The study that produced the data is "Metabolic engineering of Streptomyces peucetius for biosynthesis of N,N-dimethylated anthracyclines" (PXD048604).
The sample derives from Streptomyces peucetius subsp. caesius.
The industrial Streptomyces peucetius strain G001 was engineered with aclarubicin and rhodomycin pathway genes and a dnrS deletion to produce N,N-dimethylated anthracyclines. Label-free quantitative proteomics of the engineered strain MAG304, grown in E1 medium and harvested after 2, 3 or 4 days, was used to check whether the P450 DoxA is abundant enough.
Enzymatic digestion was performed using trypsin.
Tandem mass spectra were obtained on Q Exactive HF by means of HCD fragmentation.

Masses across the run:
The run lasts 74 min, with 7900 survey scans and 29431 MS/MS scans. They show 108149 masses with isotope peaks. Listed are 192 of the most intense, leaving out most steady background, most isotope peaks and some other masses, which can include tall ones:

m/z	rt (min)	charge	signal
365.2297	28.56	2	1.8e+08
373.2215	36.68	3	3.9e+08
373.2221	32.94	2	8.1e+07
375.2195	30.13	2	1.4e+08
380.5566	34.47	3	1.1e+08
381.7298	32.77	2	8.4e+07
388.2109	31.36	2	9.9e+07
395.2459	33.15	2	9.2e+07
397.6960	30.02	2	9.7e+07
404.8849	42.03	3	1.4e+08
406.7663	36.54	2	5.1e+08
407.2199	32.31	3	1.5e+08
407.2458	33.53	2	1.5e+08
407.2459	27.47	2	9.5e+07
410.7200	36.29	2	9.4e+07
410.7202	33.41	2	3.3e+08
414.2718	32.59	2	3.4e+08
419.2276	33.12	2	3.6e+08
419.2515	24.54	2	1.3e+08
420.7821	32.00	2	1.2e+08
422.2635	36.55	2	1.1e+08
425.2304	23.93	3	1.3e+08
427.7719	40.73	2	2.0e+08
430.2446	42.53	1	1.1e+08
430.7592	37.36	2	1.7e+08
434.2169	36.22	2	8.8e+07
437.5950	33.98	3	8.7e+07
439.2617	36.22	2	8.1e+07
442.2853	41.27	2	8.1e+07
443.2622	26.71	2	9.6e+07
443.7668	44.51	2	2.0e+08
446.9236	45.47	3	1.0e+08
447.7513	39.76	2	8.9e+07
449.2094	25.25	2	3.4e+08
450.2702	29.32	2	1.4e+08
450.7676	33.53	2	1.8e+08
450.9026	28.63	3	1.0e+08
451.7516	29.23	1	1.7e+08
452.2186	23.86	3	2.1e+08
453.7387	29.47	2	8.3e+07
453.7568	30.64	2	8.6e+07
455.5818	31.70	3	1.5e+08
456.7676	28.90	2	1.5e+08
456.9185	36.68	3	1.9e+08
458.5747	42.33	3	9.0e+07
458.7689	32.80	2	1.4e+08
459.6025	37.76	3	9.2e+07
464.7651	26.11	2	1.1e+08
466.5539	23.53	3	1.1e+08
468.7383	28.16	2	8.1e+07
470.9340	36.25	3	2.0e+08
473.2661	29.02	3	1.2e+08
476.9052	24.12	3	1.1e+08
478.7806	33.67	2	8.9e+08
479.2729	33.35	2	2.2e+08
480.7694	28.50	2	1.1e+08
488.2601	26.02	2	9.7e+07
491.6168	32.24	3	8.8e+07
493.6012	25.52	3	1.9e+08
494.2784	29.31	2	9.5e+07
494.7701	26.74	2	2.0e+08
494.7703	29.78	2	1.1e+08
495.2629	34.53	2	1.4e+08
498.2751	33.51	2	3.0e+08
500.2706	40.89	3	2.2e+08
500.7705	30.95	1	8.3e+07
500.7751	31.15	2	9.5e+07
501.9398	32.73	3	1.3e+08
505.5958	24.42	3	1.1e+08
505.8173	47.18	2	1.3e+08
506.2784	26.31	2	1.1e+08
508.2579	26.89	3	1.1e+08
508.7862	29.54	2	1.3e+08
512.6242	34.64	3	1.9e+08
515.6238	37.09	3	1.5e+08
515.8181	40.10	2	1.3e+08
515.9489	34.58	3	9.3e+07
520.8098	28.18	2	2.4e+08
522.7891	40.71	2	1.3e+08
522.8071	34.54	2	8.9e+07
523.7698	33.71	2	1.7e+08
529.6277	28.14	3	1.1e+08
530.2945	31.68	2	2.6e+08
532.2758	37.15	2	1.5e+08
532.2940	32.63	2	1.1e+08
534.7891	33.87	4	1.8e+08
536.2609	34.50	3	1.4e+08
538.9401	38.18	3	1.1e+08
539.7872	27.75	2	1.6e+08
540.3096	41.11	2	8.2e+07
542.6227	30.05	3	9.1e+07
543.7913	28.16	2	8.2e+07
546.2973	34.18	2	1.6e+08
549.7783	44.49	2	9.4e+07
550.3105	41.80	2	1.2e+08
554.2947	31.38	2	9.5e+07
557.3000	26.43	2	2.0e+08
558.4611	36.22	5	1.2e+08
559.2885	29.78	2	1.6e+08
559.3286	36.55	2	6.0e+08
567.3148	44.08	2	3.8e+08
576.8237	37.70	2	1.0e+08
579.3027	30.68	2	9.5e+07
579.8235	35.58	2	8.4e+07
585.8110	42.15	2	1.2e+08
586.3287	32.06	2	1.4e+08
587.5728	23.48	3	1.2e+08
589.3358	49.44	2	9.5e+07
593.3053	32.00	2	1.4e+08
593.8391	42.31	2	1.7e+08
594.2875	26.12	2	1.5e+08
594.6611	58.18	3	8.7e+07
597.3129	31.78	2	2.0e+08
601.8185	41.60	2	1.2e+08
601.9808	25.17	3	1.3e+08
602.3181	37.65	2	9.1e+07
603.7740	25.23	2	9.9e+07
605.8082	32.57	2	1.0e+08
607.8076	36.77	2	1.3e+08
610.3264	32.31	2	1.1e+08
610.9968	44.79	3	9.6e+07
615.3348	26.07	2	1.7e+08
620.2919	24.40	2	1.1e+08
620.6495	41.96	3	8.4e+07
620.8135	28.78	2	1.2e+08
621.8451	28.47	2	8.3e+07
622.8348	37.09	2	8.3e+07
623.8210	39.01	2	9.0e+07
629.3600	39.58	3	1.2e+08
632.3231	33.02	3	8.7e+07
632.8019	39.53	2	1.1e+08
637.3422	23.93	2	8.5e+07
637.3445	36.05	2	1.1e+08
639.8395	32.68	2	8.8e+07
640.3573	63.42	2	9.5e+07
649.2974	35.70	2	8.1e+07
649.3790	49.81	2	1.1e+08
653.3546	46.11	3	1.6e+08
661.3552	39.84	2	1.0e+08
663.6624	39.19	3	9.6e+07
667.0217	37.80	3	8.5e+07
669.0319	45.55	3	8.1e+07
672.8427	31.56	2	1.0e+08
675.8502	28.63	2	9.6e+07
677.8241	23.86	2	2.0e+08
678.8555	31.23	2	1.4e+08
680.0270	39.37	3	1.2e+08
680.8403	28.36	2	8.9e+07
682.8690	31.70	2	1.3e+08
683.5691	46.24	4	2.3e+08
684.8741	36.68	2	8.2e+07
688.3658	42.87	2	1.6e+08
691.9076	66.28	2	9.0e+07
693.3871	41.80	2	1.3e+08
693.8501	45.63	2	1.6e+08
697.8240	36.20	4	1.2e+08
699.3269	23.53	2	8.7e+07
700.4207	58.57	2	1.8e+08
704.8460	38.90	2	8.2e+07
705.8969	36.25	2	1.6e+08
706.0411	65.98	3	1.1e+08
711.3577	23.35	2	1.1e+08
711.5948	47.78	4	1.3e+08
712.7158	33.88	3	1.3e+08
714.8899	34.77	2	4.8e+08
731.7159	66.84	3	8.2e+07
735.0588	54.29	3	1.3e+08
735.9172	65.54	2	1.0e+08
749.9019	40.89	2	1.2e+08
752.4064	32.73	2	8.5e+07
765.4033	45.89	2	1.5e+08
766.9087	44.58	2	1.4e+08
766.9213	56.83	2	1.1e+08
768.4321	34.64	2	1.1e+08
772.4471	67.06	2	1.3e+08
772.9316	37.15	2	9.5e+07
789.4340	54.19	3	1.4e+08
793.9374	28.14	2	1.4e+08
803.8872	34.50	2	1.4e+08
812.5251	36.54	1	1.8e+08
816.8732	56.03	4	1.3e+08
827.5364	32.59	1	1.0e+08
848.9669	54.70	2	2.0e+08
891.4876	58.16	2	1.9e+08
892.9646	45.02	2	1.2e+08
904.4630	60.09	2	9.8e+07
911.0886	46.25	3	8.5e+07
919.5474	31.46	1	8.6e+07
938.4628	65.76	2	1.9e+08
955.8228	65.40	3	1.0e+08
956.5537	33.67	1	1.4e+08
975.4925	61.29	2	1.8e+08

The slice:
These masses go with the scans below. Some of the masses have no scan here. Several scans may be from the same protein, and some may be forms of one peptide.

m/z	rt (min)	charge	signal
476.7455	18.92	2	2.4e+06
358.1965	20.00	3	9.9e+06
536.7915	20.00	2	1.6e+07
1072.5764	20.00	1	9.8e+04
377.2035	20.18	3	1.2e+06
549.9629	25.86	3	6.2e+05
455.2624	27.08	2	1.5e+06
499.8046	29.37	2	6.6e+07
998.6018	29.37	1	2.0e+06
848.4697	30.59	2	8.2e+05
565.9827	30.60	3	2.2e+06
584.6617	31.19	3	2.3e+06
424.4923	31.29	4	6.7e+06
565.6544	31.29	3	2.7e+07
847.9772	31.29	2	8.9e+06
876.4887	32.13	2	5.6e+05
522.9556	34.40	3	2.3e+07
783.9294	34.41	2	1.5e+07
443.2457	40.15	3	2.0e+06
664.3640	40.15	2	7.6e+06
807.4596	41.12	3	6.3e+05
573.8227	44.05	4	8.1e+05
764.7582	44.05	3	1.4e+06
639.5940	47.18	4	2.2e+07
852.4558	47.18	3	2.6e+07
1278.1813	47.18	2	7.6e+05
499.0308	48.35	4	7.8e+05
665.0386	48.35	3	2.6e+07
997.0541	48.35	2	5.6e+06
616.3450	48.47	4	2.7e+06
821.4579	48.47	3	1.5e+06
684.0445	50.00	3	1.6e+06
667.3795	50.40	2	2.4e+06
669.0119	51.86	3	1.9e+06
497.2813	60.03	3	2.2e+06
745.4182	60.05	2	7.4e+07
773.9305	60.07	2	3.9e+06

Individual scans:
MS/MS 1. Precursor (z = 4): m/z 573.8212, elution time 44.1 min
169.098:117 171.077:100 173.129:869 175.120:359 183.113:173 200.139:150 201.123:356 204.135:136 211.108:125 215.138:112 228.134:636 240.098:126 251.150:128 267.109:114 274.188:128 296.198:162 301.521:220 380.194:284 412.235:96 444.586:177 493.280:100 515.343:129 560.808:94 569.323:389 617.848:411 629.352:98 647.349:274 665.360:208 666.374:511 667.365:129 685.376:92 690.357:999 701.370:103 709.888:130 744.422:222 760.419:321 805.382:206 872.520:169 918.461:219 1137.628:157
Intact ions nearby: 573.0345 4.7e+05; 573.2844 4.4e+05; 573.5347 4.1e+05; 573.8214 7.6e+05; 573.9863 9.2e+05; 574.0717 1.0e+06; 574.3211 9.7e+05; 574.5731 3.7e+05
Peak assignments:
* 251.150 = b_2
* 380.194 = b_3
* 493.280 = b_4
* 569.323 = p-H2O⁴⁺
* 629.352 = y_12²⁺
* 647.349 = b_6-H2O
* 665.360 = b_6
* 744.422 = y_7
* 872.520 = y_8
ID: IHEIATIEQANSIKGQLEAVK (confidence 90%)
Protein: Large ribosomal subunit protein bL9 (rplI, A0ABY6IBA9)

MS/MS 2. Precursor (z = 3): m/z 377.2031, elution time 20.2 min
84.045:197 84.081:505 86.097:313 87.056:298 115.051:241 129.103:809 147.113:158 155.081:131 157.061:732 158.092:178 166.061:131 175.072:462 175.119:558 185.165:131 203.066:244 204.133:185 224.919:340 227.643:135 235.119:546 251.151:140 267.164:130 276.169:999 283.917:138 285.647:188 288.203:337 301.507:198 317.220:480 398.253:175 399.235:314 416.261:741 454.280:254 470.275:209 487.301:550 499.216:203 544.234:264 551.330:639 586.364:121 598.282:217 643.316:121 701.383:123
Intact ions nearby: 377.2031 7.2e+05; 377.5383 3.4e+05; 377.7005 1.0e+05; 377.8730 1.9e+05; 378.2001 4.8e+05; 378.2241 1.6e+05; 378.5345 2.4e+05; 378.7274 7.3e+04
Peak assignments:
* 84.045 = Imm-E-H2O
* 86.097 = Imm-L/I
* 87.056 = a_2
* 115.051 = b_2
* 158.092 = y_1-NH3
* 175.119 = y_1
* 288.203 = y_2
* 398.253 = y_3-H2O
* 399.235 = y_3-NH3
* 416.261 = y_3
* 470.275 = y_4-NH3
* 487.301 = y_4
* 544.234 = b_5
* 586.364 = y_5
* 643.316 = b_6
* 701.383 = y_6
ID: GGEK[+57.0215]DVAQIR (confidence 40%) or [+57.0215]-GGEKDVAQIR (confidence 20%) or GGE[+57.0215]KDVAQIR (confidence 10%)
Protein: Large ribosomal subunit protein bL9 (rplI, A0ABY6IBA9), if the peptide is right

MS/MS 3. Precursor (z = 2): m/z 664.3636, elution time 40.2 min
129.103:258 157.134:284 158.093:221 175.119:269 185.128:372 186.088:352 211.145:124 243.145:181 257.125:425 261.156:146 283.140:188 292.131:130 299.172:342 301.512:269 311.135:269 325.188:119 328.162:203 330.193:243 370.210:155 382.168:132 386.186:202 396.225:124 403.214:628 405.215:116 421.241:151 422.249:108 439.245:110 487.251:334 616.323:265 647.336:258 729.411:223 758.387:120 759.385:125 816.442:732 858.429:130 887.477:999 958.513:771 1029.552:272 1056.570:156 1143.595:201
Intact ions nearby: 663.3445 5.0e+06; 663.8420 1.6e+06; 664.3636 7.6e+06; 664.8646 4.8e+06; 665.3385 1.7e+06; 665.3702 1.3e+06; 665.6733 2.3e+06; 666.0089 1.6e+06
Peak assignments:
* 157.134 = a_2
* 158.093 = y_1-NH3
* 175.119 = y_1
* 185.128 = b_2
* 186.088 = int(AN)
* 257.125 = int(ANA)
* 299.172 = b_3
* 328.162 = int(ANAA)
* 370.210 = b_4
* 386.186 = y_3-NH3
* 403.214 = y_3
* 616.323 = y_5
* 729.411 = y_6
* 816.442 = y_7
* 887.477 = y_8
* 958.513 = y_9
* 1029.552 = y_10
* 1143.595 = y_11
ID: IANAAASLNVPMR (confidence 99%)
Protein: Low specificity L-threonine aldolase (OGH68_04260, A0ABY6I1B2)

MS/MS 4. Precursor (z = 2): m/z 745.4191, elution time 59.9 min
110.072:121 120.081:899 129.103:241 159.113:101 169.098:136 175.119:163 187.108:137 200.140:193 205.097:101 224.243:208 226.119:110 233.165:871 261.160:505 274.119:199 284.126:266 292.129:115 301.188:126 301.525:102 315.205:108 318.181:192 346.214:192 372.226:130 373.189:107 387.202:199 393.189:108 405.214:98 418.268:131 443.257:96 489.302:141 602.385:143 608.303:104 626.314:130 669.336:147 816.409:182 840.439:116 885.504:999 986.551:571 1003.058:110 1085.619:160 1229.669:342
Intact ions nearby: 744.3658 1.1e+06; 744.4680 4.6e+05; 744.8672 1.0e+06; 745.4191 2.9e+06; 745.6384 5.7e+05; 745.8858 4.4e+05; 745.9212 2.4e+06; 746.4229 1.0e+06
Peak assignments:
* 120.081 = Imm-F
* 129.103 = y_1-H2O
* 159.113 = int(SV-CO)
* 169.098 = int(PA)
* 187.108 = int(SV)
* 205.097 = int(FG)
* 233.165 = a_2
* 261.160 = b_2
* 274.119 = int(FGS-H2O)
* 284.126 = int(PAD)
* 292.129 = int(FGS)
* 318.181 = b_3
* 387.202 = b_4-H2O
* 405.214 = b_4
* 418.268 = y_4
* 443.257 = y_9²⁺
* 489.302 = y_5
* 602.385 = y_6
* 885.504 = y_9
* 986.551 = y_10
* 1085.619 = y_11
* 1229.669 = y_13
ID: LFGSVTPADIASAIK (confidence 99%)
Protein: Large ribosomal subunit protein bL9 (rplI, A0ABY6IBA9)

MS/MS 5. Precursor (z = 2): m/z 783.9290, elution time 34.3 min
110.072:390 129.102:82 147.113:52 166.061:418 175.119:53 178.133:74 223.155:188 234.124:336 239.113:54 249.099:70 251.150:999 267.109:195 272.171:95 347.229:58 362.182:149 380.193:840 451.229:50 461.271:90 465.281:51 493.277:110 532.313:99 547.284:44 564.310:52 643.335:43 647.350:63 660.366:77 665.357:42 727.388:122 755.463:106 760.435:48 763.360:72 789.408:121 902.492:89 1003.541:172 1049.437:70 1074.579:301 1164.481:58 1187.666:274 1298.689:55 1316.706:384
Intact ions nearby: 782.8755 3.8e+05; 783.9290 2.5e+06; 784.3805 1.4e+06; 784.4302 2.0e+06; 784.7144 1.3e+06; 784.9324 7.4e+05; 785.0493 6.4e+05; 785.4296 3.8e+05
Compared with scan 1, this peptide measures about 725.41 Da lighter. Recurring here: scan 1's b_2, b_3, b_4 and b_6. Shifted by that mass: scan 1's y_8 to 147.113 (y_1 here).
Peak assignments:
* 110.072 = Imm-H
* 129.102 = y_1-H2O
* 147.113 = y_1
* 223.155 = a_2
* 239.113 = int(HE-CO)
* 249.099 = int(HE-H2O)
* 251.150 = b_2
* 267.109 = int(HE)
* 347.229 = y_3
* 362.182 = b_3-H2O
* 380.193 = b_3
* 451.229 = int(HEIA)
* 461.271 = y_4
* 465.281 = a_4
* 493.277 = b_4
* 532.313 = y_5
* 564.310 = b_5
* 643.335 = y_6-NH3
* 647.350 = b_6-H2O
* 660.366 = y_6
* 665.357 = b_6
* 727.388 = y_13²⁺
* 760.435 = b_7-H2O
* 789.408 = y_7
* 902.492 = y_8
* 1003.541 = y_9
* 1074.579 = y_10
* 1187.666 = y_11
* 1298.689 = y_12-H2O
* 1316.706 = y_12
ID: IHEIATIEQANSIK (confidence 99%)
Protein: Large ribosomal subunit protein bL9 (rplI, A0ABY6IBA9)

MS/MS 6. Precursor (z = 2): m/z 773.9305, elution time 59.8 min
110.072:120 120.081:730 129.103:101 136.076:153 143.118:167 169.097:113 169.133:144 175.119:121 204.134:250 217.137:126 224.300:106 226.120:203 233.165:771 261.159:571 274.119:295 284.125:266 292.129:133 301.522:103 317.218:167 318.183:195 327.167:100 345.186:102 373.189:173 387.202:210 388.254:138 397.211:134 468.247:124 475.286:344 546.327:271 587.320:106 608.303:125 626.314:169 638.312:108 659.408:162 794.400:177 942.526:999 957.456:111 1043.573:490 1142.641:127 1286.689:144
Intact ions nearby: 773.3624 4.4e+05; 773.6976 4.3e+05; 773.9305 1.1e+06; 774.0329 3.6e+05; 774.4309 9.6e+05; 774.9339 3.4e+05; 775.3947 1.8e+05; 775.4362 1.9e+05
Peak assignments: none made
ID: unassigned

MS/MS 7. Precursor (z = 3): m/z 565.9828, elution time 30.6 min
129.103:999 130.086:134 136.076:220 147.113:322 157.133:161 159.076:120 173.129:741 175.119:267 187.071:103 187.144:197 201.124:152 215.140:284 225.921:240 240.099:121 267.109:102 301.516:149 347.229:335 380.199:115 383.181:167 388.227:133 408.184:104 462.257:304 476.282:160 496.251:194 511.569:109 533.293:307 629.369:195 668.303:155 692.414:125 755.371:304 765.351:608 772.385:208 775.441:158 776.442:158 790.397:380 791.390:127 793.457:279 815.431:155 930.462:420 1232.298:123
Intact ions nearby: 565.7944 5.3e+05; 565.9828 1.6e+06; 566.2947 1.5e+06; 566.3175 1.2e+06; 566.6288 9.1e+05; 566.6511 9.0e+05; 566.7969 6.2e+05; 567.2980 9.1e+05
Peak assignments:
* 129.103 = y_1-H2O
* 130.086 = y_1-NH3
* 147.113 = y_1
* 347.229 = y_3
* 388.227 = b_7-H2O²⁺
* 462.257 = y_4
* 533.293 = y_5
* 692.414 = b_6
* 772.385 = y_7-H2O
* 775.441 = b_7-H2O
* 776.442 = b_7-H2O+i
* 790.397 = y_7
* 793.457 = b_7
ID: KIHEIATIEQAN[+0.9840]SIK (confidence 99%)
Protein: Large ribosomal subunit protein bL9 (rplI, A0ABY6IBA9)

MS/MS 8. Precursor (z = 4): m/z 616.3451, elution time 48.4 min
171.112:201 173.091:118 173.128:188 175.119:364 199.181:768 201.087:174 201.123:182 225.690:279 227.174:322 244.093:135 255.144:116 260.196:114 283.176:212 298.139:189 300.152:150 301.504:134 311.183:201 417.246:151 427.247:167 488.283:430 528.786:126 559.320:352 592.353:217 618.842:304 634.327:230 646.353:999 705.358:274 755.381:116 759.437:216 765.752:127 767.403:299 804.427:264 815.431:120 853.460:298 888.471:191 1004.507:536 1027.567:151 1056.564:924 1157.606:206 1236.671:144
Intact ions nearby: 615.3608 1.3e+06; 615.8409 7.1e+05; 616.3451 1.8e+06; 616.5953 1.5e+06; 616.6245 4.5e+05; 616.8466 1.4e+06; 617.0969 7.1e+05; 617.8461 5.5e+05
Peak assignments:
* 171.112 = b_2
* 175.119 = y_1
* 283.176 = int(PGK)
* 298.139 = int(PAE)
* 311.183 = int(PGR)
* 417.246 = y_3
* 488.283 = y_4
* 528.786 = y_10²⁺
* 559.320 = y_5
* 592.353 = int(PGRPLA)
* 646.353 = y_6
* 759.437 = y_7
* 888.471 = y_8
* 1056.564 = y_10
* 1157.606 = y_11
ID: AVPGRPLAFGGPGKTPAEISAALER (confidence 90%)

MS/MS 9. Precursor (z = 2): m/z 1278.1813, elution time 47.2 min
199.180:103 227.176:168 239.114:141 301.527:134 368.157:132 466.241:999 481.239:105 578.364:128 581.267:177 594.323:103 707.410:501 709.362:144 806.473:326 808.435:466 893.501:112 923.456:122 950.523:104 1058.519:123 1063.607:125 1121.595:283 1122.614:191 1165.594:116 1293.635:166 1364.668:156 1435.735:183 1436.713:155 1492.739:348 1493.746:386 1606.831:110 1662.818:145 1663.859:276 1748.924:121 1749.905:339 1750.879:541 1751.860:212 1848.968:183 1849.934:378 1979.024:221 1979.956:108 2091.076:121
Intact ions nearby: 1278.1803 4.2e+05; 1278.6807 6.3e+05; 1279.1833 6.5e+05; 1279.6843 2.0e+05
Peak assignments:
* 199.180 = a_2
* 227.176 = b_2
* 239.114 = int(TH)
* 368.157 = int(THE)
* 466.241 = y_4
* 481.239 = int(LTHE)
* 578.364 = b_5
* 581.267 = y_5
* 707.410 = b_6
* 709.362 = y_6
* 806.473 = b_7
* 808.435 = y_7
* 893.501 = b_8
* 923.456 = y_8
* 950.523 = b_9
* 1063.607 = b_10
* 1121.595 = y_10
* 1293.635 = y_12
* 1364.668 = y_13
* 1435.735 = y_14
* 1492.739 = y_15
* 1493.746 = y_15+i
* 1662.818 = y_17
* 1749.905 = y_18
* 1848.968 = y_19
ID: IILTHEVSGLGAAGDVVDVKDGYAR (confidence 99%)
Protein: Large ribosomal subunit protein bL9 (rplI, A0ABY6IBA9)

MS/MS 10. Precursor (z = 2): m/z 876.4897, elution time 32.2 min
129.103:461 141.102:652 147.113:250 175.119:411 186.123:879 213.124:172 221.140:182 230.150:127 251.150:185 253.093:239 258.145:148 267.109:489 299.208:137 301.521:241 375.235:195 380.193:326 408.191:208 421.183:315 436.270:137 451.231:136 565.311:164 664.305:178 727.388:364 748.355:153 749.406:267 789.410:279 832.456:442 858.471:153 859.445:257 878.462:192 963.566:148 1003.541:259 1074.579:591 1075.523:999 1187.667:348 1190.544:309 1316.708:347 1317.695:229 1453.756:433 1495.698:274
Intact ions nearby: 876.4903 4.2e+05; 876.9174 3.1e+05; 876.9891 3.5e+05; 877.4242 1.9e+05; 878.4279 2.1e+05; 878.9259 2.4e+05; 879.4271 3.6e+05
Against scan 5, the neutral mass is about 185.12 Da heavier. Shared peaks include scan 5's y_1, y_7, y_9, y_10, y_11, y_12 and y_13²⁺. Moved by the same mass: scan 5's b_2 to 436.270 (b_3 here), b_3 to 565.311 (b_4 here).
Peak assignments:
* 129.103 = y_1-H2O
* 147.113 = y_1
* 299.208 = b_2
* 380.193 = int(IHE)
* 436.270 = b_3
* 451.231 = int(HEIA)
* 565.311 = b_4
* 727.388 = y_13²⁺
* 789.410 = y_7
* 963.566 = b_8
* 1003.541 = y_9
* 1074.579 = y_10
* 1187.667 = y_11
* 1316.708 = y_12
* 1453.756 = y_13
ID: K[+57.0215]IHEIATIEQANSIK (confidence 65%) or [+57.0215]-KIHEIATIEQANSIK (confidence 25%)
Protein: Large ribosomal subunit protein bL9 (rplI, A0ABY6IBA9)

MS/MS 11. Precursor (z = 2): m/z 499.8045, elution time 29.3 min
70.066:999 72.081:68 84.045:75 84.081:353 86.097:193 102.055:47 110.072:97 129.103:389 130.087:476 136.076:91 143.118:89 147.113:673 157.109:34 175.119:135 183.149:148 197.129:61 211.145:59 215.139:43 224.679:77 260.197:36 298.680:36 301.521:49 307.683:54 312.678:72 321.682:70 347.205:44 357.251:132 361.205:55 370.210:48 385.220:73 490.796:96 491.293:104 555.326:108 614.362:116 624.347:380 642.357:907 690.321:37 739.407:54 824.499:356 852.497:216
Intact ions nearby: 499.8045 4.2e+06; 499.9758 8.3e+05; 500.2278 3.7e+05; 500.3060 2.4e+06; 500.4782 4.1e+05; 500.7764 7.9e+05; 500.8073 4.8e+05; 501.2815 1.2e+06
Peak assignments:
* 70.066 = Imm-P
* 72.081 = Imm-V
* 84.045 = Imm-E-H2O
* 84.081 = Imm-K-NH3
* 86.097 = Imm-L/I
* 102.055 = Imm-E
* 129.103 = y_1-H2O
* 130.087 = y_1-NH3
* 147.113 = y_1
* 183.149 = int(PI-CO)
* 211.145 = int(PI)
* 260.197 = y_2
* 312.678 = b_6-H2O²⁺
* 321.682 = b_6²⁺
* 357.251 = y_3
* 361.205 = b_7-H2O²⁺
* 370.210 = b_7²⁺
* 385.220 = b_3
* 490.796 = p-H2O²⁺
* 491.293 = p-NH3²⁺
* 555.326 = b_5
* 614.362 = a_6
* 624.347 = b_6-H2O
* 642.357 = b_6
* 739.407 = b_7
* 824.499 = a_8
* 852.497 = b_8
ID: RVELGSPIK (confidence 99%)
Protein: Large ribosomal subunit protein bL9 (rplI, A0ABY6IBA9)

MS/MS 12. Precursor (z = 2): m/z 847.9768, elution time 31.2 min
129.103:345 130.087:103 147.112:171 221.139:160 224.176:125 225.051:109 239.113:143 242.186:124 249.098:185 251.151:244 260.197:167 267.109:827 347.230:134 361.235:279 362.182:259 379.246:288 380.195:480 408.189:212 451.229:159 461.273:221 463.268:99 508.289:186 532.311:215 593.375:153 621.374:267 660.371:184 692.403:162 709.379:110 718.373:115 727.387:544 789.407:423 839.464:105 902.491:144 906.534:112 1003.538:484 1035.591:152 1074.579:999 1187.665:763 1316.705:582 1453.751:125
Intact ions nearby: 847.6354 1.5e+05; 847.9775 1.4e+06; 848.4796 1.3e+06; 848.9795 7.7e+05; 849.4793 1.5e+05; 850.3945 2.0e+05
Relative to scan 7, the neutral mass is about 0.99 Da lighter. Shared peaks include that scan's b_6, y_1 and y_3. Shifted by that mass: that scan's y_4 to 461.273, y_5 to 532.311, y_7 to 789.407.
Peak assignments:
* 129.103 = y_1-H2O
* 130.087 = y_1-NH3
* 147.112 = y_1
* 224.176 = b_2-H2O
* 239.113 = int(HE-CO)
* 242.186 = b_2
* 249.098 = int(HE-H2O)
* 251.151 = int(IH)
* 260.197 = y_2
* 267.109 = int(HE)
* 347.230 = y_3
* 361.235 = b_3-H2O
* 362.182 = int(IHE-H2O)
* 379.246 = b_3
* 380.195 = int(IHE)
* 451.229 = int(HEIA)
* 461.273 = y_4
* 508.289 = b_4
* 532.311 = y_5
* 593.375 = a_5
* 621.374 = b_5
* 660.371 = y_6
* 692.403 = b_6
* 709.379 = b_13-H2O²⁺
* 718.373 = b_13²⁺
* 727.387 = y_13²⁺
* 789.407 = y_7
* 839.464 = p-NH3²⁺
* 902.491 = y_8
* 906.534 = b_8
* 1003.538 = y_9
* 1035.591 = b_9
* 1074.579 = y_10
* 1187.665 = y_11
* 1316.705 = y_12
* 1453.751 = y_13
ID: KIHEIATIEQANSIK (confidence 99%)
Protein: Large ribosomal subunit protein bL9 (rplI, A0ABY6IBA9)

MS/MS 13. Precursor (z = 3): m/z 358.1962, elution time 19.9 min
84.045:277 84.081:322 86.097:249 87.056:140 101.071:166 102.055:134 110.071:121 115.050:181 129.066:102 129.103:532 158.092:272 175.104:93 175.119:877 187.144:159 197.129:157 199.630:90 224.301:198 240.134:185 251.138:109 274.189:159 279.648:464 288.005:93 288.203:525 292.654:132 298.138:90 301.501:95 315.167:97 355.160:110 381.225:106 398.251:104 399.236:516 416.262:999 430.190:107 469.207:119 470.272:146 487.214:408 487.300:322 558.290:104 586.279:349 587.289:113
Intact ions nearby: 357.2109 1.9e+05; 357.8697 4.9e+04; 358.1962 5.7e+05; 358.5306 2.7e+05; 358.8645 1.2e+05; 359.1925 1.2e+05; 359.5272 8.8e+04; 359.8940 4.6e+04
Peak assignments:
* 84.045 = Imm-E-H2O
* 84.081 = Imm-K-NH3
* 86.097 = Imm-L/I
* 87.056 = a_2
* 101.071 = Imm-Q
* 102.055 = Imm-E
* 115.050 = b_2
* 158.092 = y_1-NH3
* 175.119 = y_1
* 288.203 = y_2
* 315.167 = int(GEK)
* 355.160 = b_4-NH3
* 398.251 = y_3-H2O
* 399.236 = y_3-NH3
* 416.262 = y_3
* 469.207 = b_5-H2O
* 470.272 = y_4-NH3
* 487.214 = b_5
* 487.300 = y_4
* 558.290 = a_6
* 586.279 = b_6
ID: GGEKDVAQIR (confidence 99%)
Protein: Large ribosomal subunit protein bL9 (rplI, A0ABY6IBA9)

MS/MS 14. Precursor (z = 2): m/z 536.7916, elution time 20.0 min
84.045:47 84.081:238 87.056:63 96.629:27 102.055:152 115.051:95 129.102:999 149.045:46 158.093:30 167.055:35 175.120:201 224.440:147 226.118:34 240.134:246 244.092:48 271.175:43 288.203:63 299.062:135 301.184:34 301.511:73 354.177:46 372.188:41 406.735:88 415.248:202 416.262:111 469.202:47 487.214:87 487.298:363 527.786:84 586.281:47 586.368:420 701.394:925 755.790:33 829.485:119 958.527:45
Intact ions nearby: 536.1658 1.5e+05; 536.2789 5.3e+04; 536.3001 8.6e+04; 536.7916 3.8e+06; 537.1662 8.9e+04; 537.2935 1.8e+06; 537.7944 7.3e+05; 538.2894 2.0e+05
The same neutral mass as scan 13, at another charge and at about the same time. Recurring here: scan 13's b_2, b_5, b_6, y_1, y_2, y_3 and y_4.
Peak assignments:
* 84.045 = Imm-E-H2O
* 84.081 = Imm-K-NH3
* 87.056 = a_2
* 102.055 = Imm-E
* 115.051 = b_2
* 158.093 = y_1-NH3
* 175.120 = y_1
* 244.092 = b_3
* 271.175 = y_2-NH3
* 288.203 = y_2
* 354.177 = b_4-H2O
* 372.188 = b_4
* 406.735 = y_7-NH3²⁺
* 415.248 = y_7²⁺
* 416.262 = y_3
* 469.202 = b_5-H2O
* 487.214 = b_5
* 487.298 = y_4
* 527.786 = p-H2O²⁺
* 586.281 = b_6
* 586.368 = y_5
* 701.394 = y_6
* 829.485 = y_7
* 958.527 = y_8
ID: GGEKDVAQIR (confidence 99%)
Protein: Large ribosomal subunit protein bL9 (rplI, A0ABY6IBA9)

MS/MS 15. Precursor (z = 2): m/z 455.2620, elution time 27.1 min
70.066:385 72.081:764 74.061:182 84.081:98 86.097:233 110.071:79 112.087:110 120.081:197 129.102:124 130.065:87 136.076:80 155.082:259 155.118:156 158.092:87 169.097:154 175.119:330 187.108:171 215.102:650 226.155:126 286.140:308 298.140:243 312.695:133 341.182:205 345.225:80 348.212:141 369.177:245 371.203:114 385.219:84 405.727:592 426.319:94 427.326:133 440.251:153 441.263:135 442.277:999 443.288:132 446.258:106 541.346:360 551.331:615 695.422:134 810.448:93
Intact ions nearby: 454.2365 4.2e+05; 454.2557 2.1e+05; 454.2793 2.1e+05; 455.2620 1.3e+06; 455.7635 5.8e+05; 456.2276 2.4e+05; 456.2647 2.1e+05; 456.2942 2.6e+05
Peak assignments:
* 70.066 = Imm-P
* 72.081 = Imm-V
* 86.097 = Imm-L/I
* 112.087 = Imm-R-NH3
* 129.102 = a_2
* 158.092 = y_1-NH3
* 175.119 = y_1
* 187.108 = int(DV-CO)
* 215.102 = int(DV)
* 226.155 = a_3
* 341.182 = a_4
* 345.225 = y_3
* 369.177 = b_4
* 442.277 = y_4
* 446.258 = p-H2O²⁺
* 541.346 = y_5
ID: GVPDVPLGR (confidence 80%)

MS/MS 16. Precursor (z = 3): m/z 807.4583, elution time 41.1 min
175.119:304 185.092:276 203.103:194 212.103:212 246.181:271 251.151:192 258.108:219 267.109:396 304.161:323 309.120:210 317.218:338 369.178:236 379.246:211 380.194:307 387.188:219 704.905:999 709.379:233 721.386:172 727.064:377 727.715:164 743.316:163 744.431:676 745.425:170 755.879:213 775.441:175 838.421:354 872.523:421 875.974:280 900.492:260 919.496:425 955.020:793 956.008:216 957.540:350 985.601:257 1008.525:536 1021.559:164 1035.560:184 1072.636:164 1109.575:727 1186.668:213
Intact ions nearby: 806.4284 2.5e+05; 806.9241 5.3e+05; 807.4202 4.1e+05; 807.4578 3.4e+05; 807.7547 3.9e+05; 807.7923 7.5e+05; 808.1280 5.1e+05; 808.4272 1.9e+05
Against scan 1, the neutral mass is about 128.10 Da heavier. Recurring here: that scan's y_7 and y_8. Moved by the same mass: scan 1's b_2 to 379.246 (b_3 here).
Peak assignments:
* 246.181 = y_2
* 317.218 = y_3
* 379.246 = b_3
* 380.194 = int(IHE)
* 709.379 = b_13-H2O²⁺
* 727.064 = y_20³⁺
* 744.431 = y_7
* 775.441 = b_7-H2O
* 872.523 = y_8
* 900.492 = y_17²⁺
* 985.601 = y_9
* 1021.559 = y_19²⁺
* 1072.636 = y_10
* 1186.668 = y_11
ID: KIHEIATIEQANSIKGQLEAVK (confidence 90%)
Protein: Large ribosomal subunit protein bL9 (rplI, A0ABY6IBA9)

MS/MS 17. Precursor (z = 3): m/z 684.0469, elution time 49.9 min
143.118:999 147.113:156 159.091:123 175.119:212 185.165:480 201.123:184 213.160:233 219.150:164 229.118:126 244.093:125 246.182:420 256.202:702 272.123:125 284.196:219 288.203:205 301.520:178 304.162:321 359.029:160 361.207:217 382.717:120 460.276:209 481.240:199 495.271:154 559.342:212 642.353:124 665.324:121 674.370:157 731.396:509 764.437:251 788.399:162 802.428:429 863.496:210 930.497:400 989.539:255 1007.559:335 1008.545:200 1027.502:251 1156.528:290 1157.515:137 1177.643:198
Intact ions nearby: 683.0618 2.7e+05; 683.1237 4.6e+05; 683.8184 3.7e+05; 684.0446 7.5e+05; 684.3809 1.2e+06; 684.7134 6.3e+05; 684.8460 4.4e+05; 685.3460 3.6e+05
Peak assignments:
* 143.118 = a_1
* 147.113 = y_1
* 201.123 = int(EV-CO)
* 229.118 = int(EV)
* 244.093 = int(AGD)
* 246.182 = y_2
* 256.202 = a_2
* 272.123 = int(GDV)
* 284.196 = b_2
* 361.207 = y_3
* 382.717 = b_6²⁺
* 460.276 = y_4
* 481.240 = int(LTHE)
* 495.271 = b_9-H2O²⁺
* 559.342 = y_5
* 674.370 = y_6
* 731.396 = y_7
* 764.437 = b_6
* 802.428 = y_8
* 863.496 = b_7
* 930.497 = y_10
* 989.539 = b_9-H2O
* 1007.559 = b_9
* 1177.643 = b_11
ID: [+57.0215]-IILTHEVSGLGAAGDVVDVK (confidence 70%)
Protein: Large ribosomal subunit protein bL9 (rplI, A0ABY6IBA9), if the peptide is right

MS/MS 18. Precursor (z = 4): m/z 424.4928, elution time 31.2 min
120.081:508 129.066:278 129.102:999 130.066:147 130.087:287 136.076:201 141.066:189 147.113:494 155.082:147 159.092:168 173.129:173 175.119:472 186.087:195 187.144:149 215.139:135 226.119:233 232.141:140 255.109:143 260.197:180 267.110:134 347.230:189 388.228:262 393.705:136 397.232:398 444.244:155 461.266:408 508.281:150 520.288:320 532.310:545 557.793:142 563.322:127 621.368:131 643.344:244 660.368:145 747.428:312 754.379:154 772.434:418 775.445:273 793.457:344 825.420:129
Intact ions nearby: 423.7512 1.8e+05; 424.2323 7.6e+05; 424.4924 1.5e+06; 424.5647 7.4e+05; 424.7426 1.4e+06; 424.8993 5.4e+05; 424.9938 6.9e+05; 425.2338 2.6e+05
The same neutral mass as scan 12, in a different charge state and at about the same time. Recurring here: that scan's b_4, b_5, y_1, y_2, y_3, y_4, y_5 and y_6.
Peak assignments:
* 129.102 = y_1-H2O
* 130.087 = y_1-NH3
* 147.113 = y_1
* 186.087 = int(AN)
* 187.144 = int(TI-CO)
* 215.139 = int(TI)
* 260.197 = y_2
* 267.110 = int(HE)
* 347.230 = y_3
* 388.228 = b_7-H2O²⁺
* 397.232 = b_7²⁺
* 444.244 = y_4-NH3
* 461.266 = y_4
* 508.281 = b_4
* 532.310 = y_5
* 621.368 = b_5
* 643.344 = y_6-NH3
* 660.368 = y_6
* 775.445 = b_7-H2O
* 793.457 = b_7
ID: KIHEIATIEQANSIK (confidence 99%)
Protein: Large ribosomal subunit protein bL9 (rplI, A0ABY6IBA9)

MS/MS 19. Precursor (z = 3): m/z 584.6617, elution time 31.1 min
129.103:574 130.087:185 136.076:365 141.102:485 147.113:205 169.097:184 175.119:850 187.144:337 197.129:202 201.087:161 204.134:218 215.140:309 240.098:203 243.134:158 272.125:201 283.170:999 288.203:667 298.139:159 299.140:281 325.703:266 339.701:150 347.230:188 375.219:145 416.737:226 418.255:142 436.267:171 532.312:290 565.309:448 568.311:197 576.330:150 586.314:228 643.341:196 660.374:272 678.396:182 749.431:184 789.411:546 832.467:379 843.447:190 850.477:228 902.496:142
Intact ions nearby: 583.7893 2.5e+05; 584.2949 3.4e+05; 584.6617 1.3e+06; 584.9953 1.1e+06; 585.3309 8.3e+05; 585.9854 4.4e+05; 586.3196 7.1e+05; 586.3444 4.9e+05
Compared with scan 18, this peptide measures about 57.02 Da heavier. The peaks in common include scan 18's y_1, y_3, y_5 and y_6. Moved by the same mass: that scan's b_4 to 565.309, b_5 to 678.396, b_7 to 850.477.
Peak assignments:
* 129.103 = y_1-H2O
* 130.087 = y_1-NH3
* 141.102 = b_2-H2O²⁺
* 147.113 = y_1
* 187.144 = int(TI-CO)
* 197.129 = int(TI-H2O)
* 215.140 = int(TI)
* 243.134 = int(EI)
* 339.701 = b_5²⁺
* 347.230 = y_3
* 375.219 = b_6²⁺
* 416.737 = b_7-H2O²⁺
* 418.255 = b_3-H2O
* 436.267 = b_3
* 532.312 = y_5
* 565.309 = b_4
* 643.341 = y_6-NH3
* 660.374 = y_6
* 678.396 = b_5
* 749.431 = b_6
* 789.411 = y_7
* 832.467 = b_7-H2O
* 850.477 = b_7
* 902.496 = y_8
ID: [+57.0215]-KIHEIATIEQANSIK (confidence 60%) or KIH[+57.0215]EIATIEQANSIK (confidence 5%) or K[+57.0215]IHEIATIEQANSIK (confidence 5%)
Protein: Large ribosomal subunit protein bL9 (rplI, A0ABY6IBA9), if the peptide is right

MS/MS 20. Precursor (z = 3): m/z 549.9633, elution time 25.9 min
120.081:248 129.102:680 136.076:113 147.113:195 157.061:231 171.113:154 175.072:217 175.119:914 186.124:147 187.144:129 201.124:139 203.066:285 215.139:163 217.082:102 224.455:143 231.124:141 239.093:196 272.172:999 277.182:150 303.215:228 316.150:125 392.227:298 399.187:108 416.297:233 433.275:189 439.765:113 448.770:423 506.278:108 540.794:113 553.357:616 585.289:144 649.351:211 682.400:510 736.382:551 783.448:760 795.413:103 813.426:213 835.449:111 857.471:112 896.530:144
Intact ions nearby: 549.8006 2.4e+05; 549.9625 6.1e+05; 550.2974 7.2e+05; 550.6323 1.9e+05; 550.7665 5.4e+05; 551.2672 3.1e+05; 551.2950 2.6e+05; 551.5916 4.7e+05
Peak assignments:
* 120.081 = Imm-F
* 129.102 = y_1-H2O
* 147.113 = y_1
* 433.275 = y_4
* 649.351 = y_6
* 736.382 = y_7
* 795.413 = b_7-H2O
* 813.426 = b_7
* 835.449 = y_8
ID: KHTIFGEVSSETGKK (confidence 90%)

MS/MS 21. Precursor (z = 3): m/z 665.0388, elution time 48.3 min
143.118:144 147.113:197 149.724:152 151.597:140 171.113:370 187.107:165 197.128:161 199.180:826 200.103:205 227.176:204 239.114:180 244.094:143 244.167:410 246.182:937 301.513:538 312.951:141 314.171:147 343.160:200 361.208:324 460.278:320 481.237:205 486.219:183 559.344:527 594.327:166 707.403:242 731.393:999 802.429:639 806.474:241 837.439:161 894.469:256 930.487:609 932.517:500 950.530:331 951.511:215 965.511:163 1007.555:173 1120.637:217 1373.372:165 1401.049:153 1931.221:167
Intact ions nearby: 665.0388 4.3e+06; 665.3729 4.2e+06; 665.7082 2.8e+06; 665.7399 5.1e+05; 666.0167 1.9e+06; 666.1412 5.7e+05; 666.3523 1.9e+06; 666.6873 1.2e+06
Compared with scan 9, the neutral mass is about 562.25 Da lighter. Shared peaks include scan 9's b_2, b_6, b_7 and b_9. Shifted by that mass: scan 9's y_6 to 147.113 (y_1 here), y_7 to 246.182 (y_2 here), y_8 to 361.208 (y_3 here), y_10 to 559.344 (y_5 here), y_12 to 731.393 (y_7 here).
Peak assignments:
* 143.118 = int(GL-CO)
* 147.113 = y_1
* 171.113 = int(GL)
* 187.107 = int(VS)
* 199.180 = a_2
* 200.103 = int(GAA)
* 227.176 = b_2
* 239.114 = int(TH)
* 244.094 = int(AGD)
* 246.182 = y_2
* 314.171 = int(DVV)
* 343.160 = int(AGDV)
* 361.208 = y_3
* 460.278 = y_4
* 481.237 = int(LTHE)
* 559.344 = y_5
* 707.403 = b_6
* 731.393 = y_7
* 802.429 = y_8
* 806.474 = b_7
* 930.487 = y_10
* 932.517 = b_9-H2O
* 950.530 = b_9
* 1120.637 = b_11
ID: IILTHEVSGLGAAGDVVDVK (confidence 99%)
Protein: Large ribosomal subunit protein bL9 (rplI, A0ABY6IBA9)

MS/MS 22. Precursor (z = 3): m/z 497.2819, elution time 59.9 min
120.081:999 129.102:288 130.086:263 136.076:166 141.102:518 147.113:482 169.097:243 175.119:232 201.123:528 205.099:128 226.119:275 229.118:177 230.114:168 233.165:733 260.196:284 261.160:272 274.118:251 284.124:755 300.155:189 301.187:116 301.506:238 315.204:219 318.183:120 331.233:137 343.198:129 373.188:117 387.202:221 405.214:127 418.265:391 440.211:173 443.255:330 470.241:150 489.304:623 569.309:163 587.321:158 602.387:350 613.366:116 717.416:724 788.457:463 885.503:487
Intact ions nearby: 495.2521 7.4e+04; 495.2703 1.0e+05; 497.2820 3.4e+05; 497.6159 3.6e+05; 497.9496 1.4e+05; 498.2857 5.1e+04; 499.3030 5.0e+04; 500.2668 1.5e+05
The same neutral mass as scan 4, at another charge and at about the same time. The peaks in common include that scan's b_2, b_3, b_4, y_4, y_5, y_6, y_9 and y_9²⁺.
Peak assignments:
* 120.081 = Imm-F
* 129.102 = y_1-H2O
* 130.086 = y_1-NH3
* 141.102 = int(PA-CO)
* 147.113 = y_1
* 169.097 = int(PA)
* 201.123 = y_4-NH3²⁺
* 205.099 = int(FG)
* 229.118 = int(DI)
* 230.114 = int(ASA)
* 233.165 = a_2
* 260.196 = y_2
* 261.160 = b_2
* 284.124 = int(PAD)
* 300.155 = int(ADI)
* 318.183 = b_3
* 331.233 = y_3
* 343.198 = int(IASA)
* 387.202 = b_4-H2O
* 405.214 = b_4
* 418.265 = y_4
* 443.255 = y_9²⁺
* 489.304 = y_5
* 587.321 = b_6-H2O
* 602.387 = y_6
* 717.416 = y_7
* 788.457 = y_8
* 885.503 = y_9
ID: LFGSVTPADIASAIK (confidence 99%)
Protein: Large ribosomal subunit protein bL9 (rplI, A0ABY6IBA9)

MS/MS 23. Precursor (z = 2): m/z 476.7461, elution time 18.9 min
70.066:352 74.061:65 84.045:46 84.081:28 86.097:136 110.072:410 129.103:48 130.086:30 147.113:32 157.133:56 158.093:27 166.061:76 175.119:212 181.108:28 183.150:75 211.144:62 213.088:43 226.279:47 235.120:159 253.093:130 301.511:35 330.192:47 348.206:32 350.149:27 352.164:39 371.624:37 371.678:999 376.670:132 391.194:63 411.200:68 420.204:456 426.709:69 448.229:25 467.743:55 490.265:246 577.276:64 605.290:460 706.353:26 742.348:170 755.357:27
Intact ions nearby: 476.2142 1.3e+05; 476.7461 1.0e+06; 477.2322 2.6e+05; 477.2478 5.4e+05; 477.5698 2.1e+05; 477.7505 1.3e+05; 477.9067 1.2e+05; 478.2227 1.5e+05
Peak assignments:
* 70.066 = Imm-P
* 84.045 = Imm-E-H2O
* 86.097 = Imm-L/I
* 110.072 = Imm-H
* 158.093 = y_1-NH3
* 175.119 = y_1
* 183.150 = a_2
* 211.144 = b_2
* 235.120 = int(PH)
* 253.093 = int(HD)
* 330.192 = b_3-H2O
* 348.206 = b_3
* 350.149 = int(PHD)
* 352.164 = int(HDV)
* 371.678 = y_6²⁺
* 391.194 = y_3
* 411.200 = y_7-H2O²⁺
* 420.204 = y_7²⁺
* 467.743 = p-H2O²⁺
* 490.265 = y_4
* 605.290 = y_5
* 742.348 = y_6
ID: LPHDVSER (confidence 99%)
Protein: Low specificity L-threonine aldolase (OGH68_04260, A0ABY6I1B2)

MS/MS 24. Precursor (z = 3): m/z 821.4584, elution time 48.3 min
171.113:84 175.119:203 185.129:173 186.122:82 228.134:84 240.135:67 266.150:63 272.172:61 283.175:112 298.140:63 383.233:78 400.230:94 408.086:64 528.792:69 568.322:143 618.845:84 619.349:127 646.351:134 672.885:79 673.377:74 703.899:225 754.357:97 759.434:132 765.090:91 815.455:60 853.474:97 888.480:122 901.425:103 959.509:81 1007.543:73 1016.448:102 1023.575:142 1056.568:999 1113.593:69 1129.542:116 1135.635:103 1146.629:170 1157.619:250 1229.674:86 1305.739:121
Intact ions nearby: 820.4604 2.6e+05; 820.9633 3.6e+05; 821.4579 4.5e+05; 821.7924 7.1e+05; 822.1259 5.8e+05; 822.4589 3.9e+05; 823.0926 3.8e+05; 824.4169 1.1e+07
Same neutral mass as scan 8, at another charge and at about the same time. The peaks in common include scan 8's b_2, y_1, y_6, y_7, y_8, y_10, y_10²⁺ and y_11.
Peak assignments:
* 171.113 = b_2
* 175.119 = y_1
* 185.129 = int(LA)
* 186.122 = int(GK)
* 283.175 = int(PGK)
* 298.140 = int(PAE)
* 528.792 = y_10²⁺
* 646.351 = y_6
* 703.899 = b_15²⁺
* 759.434 = y_7
* 815.455 = p-H2O³⁺
* 888.480 = y_8
* 959.509 = y_9
* 1023.575 = b_11
* 1056.568 = y_10
* 1146.629 = y_23²⁺
* 1157.619 = y_11
* 1305.739 = b_14
ID: AVPGRPLAFGGPGKTPAEISAALER (confidence 90%)

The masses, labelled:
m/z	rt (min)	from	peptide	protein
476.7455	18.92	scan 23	LPHDVSER	Low specificity L-threonine aldolase (A0ABY6I1B2)
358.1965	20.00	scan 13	GGEKDVAQIR	rplI
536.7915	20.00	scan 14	GGEKDVAQIR	rplI
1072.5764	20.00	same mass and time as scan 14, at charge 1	GGEKDVAQIR	rplI
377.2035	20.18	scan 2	GGEK[+57.0215]DVAQIR (only a guess)	rplI, if the peptide is right
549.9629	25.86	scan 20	KHTIFGEVSSETGKK	-
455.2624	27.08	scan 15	GVPDVPLGR (uncertain)	-
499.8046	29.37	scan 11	RVELGSPIK	rplI
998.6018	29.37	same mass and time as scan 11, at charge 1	RVELGSPIK	rplI
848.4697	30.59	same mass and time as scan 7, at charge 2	KIHEIATIEQAN[+0.9840]SIK	rplI
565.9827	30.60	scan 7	KIHEIATIEQAN[+0.9840]SIK	rplI
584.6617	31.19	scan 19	[+57.0215]-KIHEIATIEQANSIK (uncertain)	rplI, if the peptide is right
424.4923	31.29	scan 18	KIHEIATIEQANSIK	rplI
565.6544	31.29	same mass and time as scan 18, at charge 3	KIHEIATIEQANSIK	rplI
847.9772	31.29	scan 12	KIHEIATIEQANSIK	rplI
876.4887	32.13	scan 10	K[+57.0215]IHEIATIEQANSIK (site uncertain)	rplI
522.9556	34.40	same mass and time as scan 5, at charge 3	IHEIATIEQANSIK	rplI
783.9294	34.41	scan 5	IHEIATIEQANSIK	rplI
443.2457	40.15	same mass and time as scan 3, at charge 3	IANAAASLNVPMR	Low specificity L-threonine aldolase (A0ABY6I1B2)
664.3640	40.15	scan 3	IANAAASLNVPMR	Low specificity L-threonine aldolase (A0ABY6I1B2)
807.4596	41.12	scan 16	KIHEIATIEQANSIKGQLEAVK	rplI
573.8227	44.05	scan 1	IHEIATIEQANSIKGQLEAVK	rplI
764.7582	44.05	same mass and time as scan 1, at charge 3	IHEIATIEQANSIKGQLEAVK	rplI
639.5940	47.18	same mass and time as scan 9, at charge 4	IILTHEVSGLGAAGDVVDVKDGYAR	rplI
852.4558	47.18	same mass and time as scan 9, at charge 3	IILTHEVSGLGAAGDVVDVKDGYAR	rplI
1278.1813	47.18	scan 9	IILTHEVSGLGAAGDVVDVKDGYAR	rplI
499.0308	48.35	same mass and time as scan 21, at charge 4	IILTHEVSGLGAAGDVVDVK	rplI
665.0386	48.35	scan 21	IILTHEVSGLGAAGDVVDVK	rplI
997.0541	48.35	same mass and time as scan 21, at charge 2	IILTHEVSGLGAAGDVVDVK	rplI
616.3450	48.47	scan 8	AVPGRPLAFGGPGKTPAEISAALER	-
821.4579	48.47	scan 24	AVPGRPLAFGGPGKTPAEISAALER	-
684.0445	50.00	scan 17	[+57.0215]-IILTHEVSGLGAAGDVVDVK (uncertain)	rplI, if the peptide is right
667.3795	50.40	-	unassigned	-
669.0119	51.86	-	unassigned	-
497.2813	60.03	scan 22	LFGSVTPADIASAIK	rplI
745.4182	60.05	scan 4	LFGSVTPADIASAIK	rplI
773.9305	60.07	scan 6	unassigned	-

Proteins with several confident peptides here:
- Scans 1, 4, 5, 7, 9, 10, 11, 12, 13, 14, 16, 18, 21 and 22: 9 peptides of Large ribosomal subunit protein bL9 (rplI, A0ABY6IBA9). These scans cover residues 3-27, 42-51, 55-76, 89-103 and 114-122 of its 148 residues. Scans 2, 17 and 19 may belong here too.
- Scans 3 and 23: 2 peptides of Low specificity L-threonine aldolase (OGH68_04260, A0ABY6I1B2). These scans cover residues 191-203 and 309-316 of its 361 residues.